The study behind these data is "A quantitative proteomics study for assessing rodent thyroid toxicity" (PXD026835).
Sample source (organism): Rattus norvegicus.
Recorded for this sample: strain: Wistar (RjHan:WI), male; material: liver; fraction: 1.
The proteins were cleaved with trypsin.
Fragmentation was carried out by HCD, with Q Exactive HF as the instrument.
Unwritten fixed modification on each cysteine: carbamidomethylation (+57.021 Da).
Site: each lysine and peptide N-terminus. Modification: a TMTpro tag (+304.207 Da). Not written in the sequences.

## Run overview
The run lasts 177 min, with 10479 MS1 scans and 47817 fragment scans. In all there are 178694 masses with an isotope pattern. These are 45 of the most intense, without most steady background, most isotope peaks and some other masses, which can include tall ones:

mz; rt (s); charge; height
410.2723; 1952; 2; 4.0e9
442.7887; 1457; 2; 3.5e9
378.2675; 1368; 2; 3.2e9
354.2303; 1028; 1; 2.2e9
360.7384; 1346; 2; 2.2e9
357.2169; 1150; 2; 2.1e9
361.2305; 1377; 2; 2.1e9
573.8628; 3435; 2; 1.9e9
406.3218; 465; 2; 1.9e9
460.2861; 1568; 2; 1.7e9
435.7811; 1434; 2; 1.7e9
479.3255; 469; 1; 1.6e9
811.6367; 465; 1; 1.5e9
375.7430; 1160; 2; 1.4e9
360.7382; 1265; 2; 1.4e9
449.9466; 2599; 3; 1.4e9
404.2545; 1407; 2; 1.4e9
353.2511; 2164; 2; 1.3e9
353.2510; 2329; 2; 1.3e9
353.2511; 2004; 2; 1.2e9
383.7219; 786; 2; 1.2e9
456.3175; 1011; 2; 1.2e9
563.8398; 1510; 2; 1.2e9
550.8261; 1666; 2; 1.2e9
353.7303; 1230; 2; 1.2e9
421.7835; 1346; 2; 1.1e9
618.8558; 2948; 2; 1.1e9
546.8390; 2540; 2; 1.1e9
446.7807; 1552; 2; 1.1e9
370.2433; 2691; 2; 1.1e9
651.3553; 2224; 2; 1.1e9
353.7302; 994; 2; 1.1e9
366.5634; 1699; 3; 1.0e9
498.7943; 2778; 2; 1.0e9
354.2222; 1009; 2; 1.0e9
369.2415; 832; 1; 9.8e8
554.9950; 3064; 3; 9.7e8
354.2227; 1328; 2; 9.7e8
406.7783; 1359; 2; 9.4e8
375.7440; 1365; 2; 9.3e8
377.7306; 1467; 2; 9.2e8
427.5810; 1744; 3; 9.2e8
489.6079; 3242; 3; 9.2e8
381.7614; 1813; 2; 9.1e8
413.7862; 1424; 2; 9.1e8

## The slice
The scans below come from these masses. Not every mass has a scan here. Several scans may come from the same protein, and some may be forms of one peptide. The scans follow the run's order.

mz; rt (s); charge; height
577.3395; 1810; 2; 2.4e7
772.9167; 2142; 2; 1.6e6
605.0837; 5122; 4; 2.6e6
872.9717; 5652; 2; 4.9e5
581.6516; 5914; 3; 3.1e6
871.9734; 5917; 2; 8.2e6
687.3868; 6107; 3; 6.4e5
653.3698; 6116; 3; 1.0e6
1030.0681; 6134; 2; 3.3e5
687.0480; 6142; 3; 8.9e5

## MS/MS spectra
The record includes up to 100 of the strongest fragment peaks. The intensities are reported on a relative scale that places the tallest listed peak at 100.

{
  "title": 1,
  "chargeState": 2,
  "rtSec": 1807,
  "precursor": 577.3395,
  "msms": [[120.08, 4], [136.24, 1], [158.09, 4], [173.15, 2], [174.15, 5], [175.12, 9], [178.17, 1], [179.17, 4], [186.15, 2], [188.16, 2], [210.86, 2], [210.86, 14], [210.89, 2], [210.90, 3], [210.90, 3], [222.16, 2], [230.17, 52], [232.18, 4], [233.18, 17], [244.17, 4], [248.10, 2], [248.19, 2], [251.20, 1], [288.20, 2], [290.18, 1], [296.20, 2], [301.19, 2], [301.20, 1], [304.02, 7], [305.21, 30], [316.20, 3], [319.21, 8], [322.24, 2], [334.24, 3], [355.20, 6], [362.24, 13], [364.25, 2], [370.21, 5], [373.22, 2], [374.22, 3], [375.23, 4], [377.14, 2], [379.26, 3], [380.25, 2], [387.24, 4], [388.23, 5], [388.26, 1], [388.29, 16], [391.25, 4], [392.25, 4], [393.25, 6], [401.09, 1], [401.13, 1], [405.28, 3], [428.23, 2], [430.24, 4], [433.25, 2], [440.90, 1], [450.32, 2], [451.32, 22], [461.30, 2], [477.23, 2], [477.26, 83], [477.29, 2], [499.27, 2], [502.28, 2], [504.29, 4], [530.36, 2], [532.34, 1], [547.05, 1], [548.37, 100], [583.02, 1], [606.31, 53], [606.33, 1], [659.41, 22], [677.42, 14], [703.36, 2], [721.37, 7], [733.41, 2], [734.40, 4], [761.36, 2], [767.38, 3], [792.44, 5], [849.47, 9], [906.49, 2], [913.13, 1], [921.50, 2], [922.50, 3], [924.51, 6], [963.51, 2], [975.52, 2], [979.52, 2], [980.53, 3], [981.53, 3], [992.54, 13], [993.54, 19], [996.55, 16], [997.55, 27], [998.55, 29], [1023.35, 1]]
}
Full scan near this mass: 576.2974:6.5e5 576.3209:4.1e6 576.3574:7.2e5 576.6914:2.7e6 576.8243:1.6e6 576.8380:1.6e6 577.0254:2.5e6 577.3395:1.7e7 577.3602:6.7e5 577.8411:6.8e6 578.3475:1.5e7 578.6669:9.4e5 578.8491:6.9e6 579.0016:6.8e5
Candidate: unassigned

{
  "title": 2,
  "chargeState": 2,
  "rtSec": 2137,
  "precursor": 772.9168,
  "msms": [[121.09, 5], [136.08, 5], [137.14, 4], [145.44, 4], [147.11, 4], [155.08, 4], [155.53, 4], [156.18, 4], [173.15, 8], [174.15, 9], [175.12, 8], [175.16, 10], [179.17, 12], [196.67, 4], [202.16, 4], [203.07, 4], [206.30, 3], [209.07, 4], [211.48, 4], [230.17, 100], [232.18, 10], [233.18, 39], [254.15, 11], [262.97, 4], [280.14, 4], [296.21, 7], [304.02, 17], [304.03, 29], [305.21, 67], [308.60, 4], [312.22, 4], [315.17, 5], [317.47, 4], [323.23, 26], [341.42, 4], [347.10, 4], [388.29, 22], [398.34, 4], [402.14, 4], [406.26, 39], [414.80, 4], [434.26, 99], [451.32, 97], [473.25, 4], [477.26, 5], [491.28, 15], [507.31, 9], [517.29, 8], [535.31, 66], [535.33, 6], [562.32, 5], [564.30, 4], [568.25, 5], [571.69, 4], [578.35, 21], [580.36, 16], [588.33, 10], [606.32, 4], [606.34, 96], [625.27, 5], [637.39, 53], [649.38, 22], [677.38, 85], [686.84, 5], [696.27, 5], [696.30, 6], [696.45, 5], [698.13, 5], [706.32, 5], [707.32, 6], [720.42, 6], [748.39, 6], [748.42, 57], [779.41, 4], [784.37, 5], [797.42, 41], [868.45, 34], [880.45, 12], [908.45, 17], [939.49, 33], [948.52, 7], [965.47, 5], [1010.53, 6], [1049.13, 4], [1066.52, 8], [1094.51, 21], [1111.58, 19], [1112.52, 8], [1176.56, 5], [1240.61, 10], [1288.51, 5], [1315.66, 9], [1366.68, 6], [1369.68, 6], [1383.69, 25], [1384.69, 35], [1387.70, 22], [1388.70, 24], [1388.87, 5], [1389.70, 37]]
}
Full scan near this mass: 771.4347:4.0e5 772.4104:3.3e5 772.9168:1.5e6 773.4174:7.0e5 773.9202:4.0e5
Candidate: ETAAACGEK (0.99)
Peak identities:
  305.21 cleaved tag
  315.17 int(TAAA)
  347.10 int(CGE)
  406.26 a1
  434.26 b1
  451.32 y1
  507.31 a2
  517.29 b2-H2O
  535.31 b2
  578.35 a3
  580.36 y2
  588.33 b3-H2O
  606.34 b3
  637.39 y3
  649.38 a4
  677.38 b4
  720.42 a5
  748.42 b5
  779.41 y4-H2O
  797.42 y4
  868.45 y5
  880.45 a6
  908.45 b6
  939.49 y6
  965.47 b7
  1010.53 y7
  1066.52 a8
  1094.51 b8
  1111.58 y8

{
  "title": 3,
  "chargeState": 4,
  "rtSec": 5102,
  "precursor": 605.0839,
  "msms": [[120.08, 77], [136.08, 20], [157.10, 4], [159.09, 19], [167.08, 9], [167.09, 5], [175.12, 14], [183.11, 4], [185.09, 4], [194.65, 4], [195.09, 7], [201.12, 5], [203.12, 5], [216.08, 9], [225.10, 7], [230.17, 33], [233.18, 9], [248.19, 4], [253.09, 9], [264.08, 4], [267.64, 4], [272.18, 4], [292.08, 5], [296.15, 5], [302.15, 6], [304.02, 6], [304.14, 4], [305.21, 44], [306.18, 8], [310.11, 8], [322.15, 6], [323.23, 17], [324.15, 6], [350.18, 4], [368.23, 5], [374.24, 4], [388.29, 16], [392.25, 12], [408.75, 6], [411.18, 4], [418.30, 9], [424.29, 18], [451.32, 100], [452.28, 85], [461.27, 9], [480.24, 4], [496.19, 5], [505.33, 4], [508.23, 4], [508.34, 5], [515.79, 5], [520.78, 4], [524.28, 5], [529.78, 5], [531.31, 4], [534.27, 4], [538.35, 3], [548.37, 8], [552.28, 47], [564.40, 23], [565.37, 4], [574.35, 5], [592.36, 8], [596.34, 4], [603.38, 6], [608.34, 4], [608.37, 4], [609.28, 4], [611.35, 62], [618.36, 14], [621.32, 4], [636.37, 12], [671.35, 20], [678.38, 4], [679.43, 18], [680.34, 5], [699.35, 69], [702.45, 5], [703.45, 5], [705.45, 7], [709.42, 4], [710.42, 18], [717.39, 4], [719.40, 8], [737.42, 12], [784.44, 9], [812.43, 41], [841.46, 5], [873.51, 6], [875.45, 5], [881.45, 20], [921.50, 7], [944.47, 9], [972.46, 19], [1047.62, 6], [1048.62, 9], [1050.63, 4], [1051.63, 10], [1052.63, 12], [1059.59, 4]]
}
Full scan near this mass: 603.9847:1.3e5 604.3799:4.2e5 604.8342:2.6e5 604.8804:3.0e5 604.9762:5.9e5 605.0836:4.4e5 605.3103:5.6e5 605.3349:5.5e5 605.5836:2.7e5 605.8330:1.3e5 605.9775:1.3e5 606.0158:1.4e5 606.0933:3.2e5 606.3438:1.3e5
Candidate: FPSTPSHWLWGHDLK selected as M+1 (0.99)
Peak identities:
  120.08 imm. F
  159.09 imm. W
  304.14 int(PSH-H2O)
  305.21 cleaved tag
  310.11 int(GHD)
  322.15 int(PSH)
  408.75 y4 2+
  411.18 int(SHW)
  424.29 a1
  451.32 y1
  452.28 b1
  496.19 int(WGHD)
  508.23 int(PSHW)
  520.78 b7-H2O 2+
  529.78 b7 2+
  564.40 y2
  608.37 a3
  618.36 b3-H2O
  621.32 int(PSHWL)
  636.37 b3
  679.43 y3
  709.42 a4
  710.42 a4 M+1
  719.40 b4-H2O
  737.42 b4
  873.51 y5
  921.50 b6
  1059.59 y6

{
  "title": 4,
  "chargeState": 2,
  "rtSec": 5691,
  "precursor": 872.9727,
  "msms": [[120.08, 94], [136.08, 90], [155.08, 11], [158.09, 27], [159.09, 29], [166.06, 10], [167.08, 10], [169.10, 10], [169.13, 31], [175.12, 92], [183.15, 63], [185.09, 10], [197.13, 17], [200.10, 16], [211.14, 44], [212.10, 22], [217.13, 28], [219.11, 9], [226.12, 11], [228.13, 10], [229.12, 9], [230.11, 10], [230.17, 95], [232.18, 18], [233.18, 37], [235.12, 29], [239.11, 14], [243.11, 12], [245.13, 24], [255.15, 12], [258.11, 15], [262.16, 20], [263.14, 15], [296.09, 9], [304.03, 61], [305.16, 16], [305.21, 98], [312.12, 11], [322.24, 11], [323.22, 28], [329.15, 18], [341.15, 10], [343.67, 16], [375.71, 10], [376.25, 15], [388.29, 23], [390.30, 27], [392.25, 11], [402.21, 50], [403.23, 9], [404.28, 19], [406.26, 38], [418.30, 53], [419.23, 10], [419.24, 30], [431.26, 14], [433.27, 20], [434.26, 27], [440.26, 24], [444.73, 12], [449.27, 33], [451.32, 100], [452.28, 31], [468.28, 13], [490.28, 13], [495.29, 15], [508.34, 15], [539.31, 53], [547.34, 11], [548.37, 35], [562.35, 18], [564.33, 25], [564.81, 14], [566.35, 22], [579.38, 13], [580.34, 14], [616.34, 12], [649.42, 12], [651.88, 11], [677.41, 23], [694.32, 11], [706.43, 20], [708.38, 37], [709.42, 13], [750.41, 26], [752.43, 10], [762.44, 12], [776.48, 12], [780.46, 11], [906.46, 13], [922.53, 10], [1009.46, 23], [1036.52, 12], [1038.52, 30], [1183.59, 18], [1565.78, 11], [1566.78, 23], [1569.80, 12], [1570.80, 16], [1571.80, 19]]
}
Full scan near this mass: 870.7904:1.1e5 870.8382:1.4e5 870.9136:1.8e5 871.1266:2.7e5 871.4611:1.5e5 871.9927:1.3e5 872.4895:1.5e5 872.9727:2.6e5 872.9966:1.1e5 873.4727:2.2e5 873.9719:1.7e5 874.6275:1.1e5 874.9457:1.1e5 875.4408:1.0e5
Candidate: unassigned

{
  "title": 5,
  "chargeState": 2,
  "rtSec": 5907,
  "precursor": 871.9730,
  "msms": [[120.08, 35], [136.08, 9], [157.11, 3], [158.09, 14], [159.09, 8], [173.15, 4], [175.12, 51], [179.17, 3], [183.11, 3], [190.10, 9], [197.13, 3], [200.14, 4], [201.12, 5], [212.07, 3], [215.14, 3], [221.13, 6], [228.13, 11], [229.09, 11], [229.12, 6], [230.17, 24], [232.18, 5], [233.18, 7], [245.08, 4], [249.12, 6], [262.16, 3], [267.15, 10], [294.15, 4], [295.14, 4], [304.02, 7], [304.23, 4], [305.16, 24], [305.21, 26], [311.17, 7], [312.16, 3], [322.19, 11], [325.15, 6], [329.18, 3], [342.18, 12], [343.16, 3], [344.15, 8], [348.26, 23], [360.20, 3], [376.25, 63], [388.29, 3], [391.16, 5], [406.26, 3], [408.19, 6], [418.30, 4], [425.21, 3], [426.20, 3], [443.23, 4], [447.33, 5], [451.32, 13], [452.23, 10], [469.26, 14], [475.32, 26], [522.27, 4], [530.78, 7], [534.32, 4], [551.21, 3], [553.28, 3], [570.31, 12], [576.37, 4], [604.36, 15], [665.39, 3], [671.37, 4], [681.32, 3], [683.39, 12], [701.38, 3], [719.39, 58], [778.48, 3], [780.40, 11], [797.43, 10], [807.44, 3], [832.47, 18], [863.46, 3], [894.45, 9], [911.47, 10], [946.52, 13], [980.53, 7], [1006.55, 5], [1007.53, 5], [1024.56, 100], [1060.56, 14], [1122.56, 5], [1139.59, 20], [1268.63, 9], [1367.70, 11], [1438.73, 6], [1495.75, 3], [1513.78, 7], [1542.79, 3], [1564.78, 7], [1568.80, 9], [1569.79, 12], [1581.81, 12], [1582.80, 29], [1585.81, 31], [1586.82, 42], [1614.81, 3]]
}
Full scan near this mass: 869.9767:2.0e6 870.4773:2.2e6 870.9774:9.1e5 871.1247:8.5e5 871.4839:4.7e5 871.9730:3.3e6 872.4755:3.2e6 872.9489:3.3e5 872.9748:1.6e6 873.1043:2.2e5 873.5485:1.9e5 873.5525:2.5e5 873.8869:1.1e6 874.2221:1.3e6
Candidate: AVEDLNNLTFFR (0.99)
Peak identities:
  120.08 imm. F
  157.11 y1-H2O
  158.09 y1-NH3
  175.12 y1
  197.13 int(LT-H2O)
  200.14 int(LN-CO)
  201.12 int(VE-CO)
  215.14 int(LT)
  221.13 int(TF-CO)
  228.13 int(LN)
  229.09 int(NN)
  229.12 int(VE)
  245.08 int(ED)
  249.12 int(TF)
  267.15 int(FF-CO)
  295.14 int(FF)
  305.16 y2-NH3
  305.21 cleaved tag
  311.17 int(NLT-H2O)
  322.19 y2
  329.18 int(NLT)
  342.18 int(LNN)
  343.16 int(DLN)
  344.15 int(VED)
  348.26 a1
  376.25 b1
  443.23 int(NNLT)
  447.33 a2
  452.23 y3-NH3
  469.26 y3
  475.32 b2
  553.28 y4-NH3
  570.31 y4
  576.37 a3
  604.36 b3
  683.39 y5
  701.38 b4-H2O
  719.39 b4
  780.40 y6-NH3
  797.43 y6
  832.47 b5
  863.46 parent-NH3 2+
  894.45 y7-NH3
  911.47 y7
  946.52 b6
  1006.55 y8-H2O
  1007.53 y8-NH3
  1024.56 y8
  1060.56 b7
  1122.56 y9-NH3
  1139.59 y9
  1268.63 y10
  1367.70 y11

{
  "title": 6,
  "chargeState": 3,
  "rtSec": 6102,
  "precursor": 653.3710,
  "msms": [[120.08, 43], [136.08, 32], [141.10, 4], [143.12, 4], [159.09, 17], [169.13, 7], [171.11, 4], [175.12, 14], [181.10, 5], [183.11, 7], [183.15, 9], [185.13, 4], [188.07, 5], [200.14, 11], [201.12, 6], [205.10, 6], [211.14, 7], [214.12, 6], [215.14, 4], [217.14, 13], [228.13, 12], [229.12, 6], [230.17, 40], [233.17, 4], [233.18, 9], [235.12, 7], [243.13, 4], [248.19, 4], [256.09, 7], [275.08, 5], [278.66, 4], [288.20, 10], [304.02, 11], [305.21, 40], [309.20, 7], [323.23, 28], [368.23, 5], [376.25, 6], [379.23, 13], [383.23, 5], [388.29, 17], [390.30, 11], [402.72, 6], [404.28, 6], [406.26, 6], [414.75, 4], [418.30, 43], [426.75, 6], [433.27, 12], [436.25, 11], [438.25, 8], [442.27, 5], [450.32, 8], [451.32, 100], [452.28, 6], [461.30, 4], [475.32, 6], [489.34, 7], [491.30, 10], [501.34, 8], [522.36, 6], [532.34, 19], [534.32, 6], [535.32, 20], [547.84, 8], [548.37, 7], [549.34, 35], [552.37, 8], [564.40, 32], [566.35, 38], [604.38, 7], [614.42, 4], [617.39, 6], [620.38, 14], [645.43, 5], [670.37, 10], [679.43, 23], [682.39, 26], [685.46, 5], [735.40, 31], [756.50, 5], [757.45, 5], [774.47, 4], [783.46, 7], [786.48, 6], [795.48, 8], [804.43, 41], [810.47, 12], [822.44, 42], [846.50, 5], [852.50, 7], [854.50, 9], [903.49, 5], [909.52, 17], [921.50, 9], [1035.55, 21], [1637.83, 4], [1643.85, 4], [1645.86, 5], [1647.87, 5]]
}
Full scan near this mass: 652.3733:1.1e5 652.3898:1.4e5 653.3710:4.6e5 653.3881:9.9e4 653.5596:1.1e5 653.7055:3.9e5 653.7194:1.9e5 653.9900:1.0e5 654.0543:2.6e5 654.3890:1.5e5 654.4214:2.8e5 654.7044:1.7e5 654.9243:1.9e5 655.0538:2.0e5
Candidate: IMADSVNIMLDK (0.99)
Peak identities:
  305.21 cleaved tag
  390.30 a1
  418.30 b1
  451.32 y1
  549.34 b2
  566.35 y2
  620.38 b3
  679.43 y3
  735.40 b4
  804.43 b5-H2O
  810.47 y4
  822.44 b5
  903.49 b6-H2O
  921.50 b6
  1035.55 b7

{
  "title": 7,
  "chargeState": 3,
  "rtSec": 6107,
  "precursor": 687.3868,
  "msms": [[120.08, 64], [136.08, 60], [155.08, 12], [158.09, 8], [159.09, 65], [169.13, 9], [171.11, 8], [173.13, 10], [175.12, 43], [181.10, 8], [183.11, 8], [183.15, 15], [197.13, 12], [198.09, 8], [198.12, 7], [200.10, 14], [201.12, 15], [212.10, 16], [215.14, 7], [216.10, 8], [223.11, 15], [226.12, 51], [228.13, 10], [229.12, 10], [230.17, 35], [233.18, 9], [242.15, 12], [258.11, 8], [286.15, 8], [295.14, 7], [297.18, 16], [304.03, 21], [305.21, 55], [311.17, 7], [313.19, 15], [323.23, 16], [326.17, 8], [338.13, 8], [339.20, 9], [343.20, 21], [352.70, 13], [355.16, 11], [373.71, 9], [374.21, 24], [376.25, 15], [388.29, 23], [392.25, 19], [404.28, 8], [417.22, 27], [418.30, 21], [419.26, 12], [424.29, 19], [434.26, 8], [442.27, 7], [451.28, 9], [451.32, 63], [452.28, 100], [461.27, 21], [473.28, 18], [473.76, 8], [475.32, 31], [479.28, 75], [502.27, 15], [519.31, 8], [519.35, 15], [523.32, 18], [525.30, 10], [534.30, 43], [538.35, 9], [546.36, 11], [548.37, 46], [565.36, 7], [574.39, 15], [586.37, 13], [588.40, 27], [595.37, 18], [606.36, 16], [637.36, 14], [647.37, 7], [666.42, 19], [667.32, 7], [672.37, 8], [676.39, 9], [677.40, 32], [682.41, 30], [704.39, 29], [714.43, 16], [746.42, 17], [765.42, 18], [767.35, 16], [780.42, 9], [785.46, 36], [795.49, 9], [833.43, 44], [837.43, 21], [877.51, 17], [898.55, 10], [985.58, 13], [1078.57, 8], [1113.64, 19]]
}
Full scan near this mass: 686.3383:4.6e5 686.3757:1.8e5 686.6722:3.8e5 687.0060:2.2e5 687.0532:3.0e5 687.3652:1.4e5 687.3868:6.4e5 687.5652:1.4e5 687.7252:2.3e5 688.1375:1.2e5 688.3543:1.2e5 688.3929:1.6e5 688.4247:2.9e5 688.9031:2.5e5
Candidate: FPGACLQWLSGSK selected as M+1 (0.90)
Peak identities:
  120.08 imm. F
  159.09 imm. W
  226.12 int(PGA)
  305.21 cleaved tag
  424.29 a1
  451.32 y1
  452.28 b1
  538.35 y2
  595.37 y3
  606.36 b3
  677.40 b4
  682.41 y4
  795.49 y5
  837.43 b5
  1078.57 b7

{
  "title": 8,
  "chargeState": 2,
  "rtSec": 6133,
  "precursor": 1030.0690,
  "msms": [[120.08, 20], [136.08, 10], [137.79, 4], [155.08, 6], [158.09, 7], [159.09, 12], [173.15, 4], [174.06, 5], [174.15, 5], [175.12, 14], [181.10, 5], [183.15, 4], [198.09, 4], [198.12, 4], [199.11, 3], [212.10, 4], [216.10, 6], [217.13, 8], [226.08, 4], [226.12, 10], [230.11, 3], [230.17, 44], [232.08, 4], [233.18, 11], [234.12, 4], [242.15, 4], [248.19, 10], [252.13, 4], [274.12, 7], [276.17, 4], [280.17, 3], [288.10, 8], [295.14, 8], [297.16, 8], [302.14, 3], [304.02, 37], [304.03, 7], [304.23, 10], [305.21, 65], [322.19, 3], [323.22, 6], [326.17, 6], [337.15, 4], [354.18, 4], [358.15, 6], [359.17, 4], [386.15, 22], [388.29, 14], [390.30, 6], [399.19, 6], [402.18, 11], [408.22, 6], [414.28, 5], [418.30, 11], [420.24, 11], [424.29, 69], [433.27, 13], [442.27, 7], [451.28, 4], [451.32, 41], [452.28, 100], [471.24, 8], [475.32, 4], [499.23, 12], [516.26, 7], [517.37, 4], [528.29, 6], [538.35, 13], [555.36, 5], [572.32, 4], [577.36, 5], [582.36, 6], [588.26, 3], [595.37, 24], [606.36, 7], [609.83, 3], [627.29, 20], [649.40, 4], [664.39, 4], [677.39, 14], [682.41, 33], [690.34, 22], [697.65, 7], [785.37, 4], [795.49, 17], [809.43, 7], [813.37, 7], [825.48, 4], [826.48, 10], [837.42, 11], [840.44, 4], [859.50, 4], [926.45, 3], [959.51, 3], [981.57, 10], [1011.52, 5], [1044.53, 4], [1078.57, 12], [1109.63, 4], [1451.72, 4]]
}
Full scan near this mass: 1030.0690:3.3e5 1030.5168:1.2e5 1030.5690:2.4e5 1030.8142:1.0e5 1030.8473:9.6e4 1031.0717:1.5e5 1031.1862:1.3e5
Candidate: FPGACLQWLSGSK (0.99)
Peak identities:
  120.08 imm. F
  159.09 imm. W
  226.12 int(PGA)
  305.21 cleaved tag
  386.15 int(PGAC)
  402.18 int(CLQ)
  424.29 a1
  451.32 y1
  452.28 b1
  499.23 int(PGACL)
  538.35 y2
  577.36 y3-H2O
  588.26 int(CLQW)
  595.37 y3
  606.36 b3
  627.29 int(PGACLQ)
  649.40 a4
  664.39 y4-H2O
  677.39 b4
  682.41 y4
  795.49 y5
  809.43 a5
  837.42 b5
  981.57 y6
  1078.57 b7
  1109.63 y7

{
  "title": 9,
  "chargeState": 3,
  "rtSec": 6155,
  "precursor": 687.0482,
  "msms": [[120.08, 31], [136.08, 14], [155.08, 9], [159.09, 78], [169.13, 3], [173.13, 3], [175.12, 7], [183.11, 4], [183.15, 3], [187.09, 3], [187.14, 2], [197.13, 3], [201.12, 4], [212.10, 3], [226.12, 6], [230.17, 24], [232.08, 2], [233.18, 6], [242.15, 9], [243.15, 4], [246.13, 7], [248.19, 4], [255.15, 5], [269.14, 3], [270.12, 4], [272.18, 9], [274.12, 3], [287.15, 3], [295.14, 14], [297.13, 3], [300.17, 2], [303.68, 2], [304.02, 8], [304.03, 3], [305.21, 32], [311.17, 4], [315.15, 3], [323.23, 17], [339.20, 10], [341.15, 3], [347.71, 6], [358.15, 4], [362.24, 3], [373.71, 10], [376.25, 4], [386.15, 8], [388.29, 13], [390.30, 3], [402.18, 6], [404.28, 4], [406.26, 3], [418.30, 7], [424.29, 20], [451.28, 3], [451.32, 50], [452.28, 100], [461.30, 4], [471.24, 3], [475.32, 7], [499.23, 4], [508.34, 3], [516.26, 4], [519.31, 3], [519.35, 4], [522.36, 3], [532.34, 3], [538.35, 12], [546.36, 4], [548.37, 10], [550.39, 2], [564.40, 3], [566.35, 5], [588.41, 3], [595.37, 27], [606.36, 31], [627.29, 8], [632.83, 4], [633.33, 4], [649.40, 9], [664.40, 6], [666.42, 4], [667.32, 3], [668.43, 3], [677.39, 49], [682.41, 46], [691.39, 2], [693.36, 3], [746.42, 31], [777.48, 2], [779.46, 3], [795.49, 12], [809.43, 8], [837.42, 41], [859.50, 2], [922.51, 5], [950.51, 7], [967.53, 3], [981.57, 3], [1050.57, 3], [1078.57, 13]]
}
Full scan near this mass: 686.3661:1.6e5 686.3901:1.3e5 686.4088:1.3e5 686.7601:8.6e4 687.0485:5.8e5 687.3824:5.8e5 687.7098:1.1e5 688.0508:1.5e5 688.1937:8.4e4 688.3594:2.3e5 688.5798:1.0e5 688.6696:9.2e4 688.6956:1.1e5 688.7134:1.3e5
The same neutral mass as scan 8, at another charge and at about the same time. Recurring here: scan 8's b5, b7, y1, y2, y3, y4, y5 and y6.
Candidate: FPGACLQWLSGSK (0.99)
Peak identities:
  120.08 imm. F
  155.08 int(PG)
  159.09 imm. W
  173.13 int(LS-CO)
  183.11 int(LS-H2O)
  201.12 int(LS)
  226.12 int(PGA)
  232.08 int(AC)
  242.15 int(LQ)
  246.13 int(CL-CO)
  272.18 int(WL-CO)
  274.12 int(CL)
  287.15 int(QW-CO)
  300.17 int(WL)
  305.21 cleaved tag
  315.15 int(QW)
  386.15 int(PGAC)
  402.18 int(CLQ)
  424.29 a1
  451.32 y1
  452.28 b1
  499.23 int(PGACL)
  538.35 y2
  595.37 y3
  606.36 b3
  627.29 int(PGACLQ)
  649.40 a4
  664.40 y4-H2O
  677.39 b4
  682.41 y4
  777.48 y5-H2O
  795.49 y5
  809.43 a5
  837.42 b5
  922.51 a6
  950.51 b6
  981.57 y6
  1050.57 a7
  1078.57 b7

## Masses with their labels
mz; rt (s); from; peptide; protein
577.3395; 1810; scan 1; not assigned; -
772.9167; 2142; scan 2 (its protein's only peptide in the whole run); ETAAACGEK; Tsn (rests on one peptide)
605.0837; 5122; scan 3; FPSTPSHWLWGHDLK selected as M+1; Cyp4a14
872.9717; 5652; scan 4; not assigned; -
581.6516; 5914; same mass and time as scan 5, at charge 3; AVEDLNNLTFFR; Cyp4a14
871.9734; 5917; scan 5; AVEDLNNLTFFR; Cyp4a14
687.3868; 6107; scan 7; FPGACLQWLSGSK selected as M+1; Cyp4a14
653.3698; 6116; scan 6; IMADSVNIMLDK; Cyp4a14
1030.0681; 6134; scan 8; FPGACLQWLSGSK; Cyp4a14
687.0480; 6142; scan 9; FPGACLQWLSGSK; Cyp4a14

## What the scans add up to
- Scans 3, 5, 6, 7, 8 and 9: 4 peptides of Cytochrome P450 4A14 (Cyp4a14, P20817). These scans cover residues 51-65, 79-91, 158-169 and 217-228 of its 507 residues.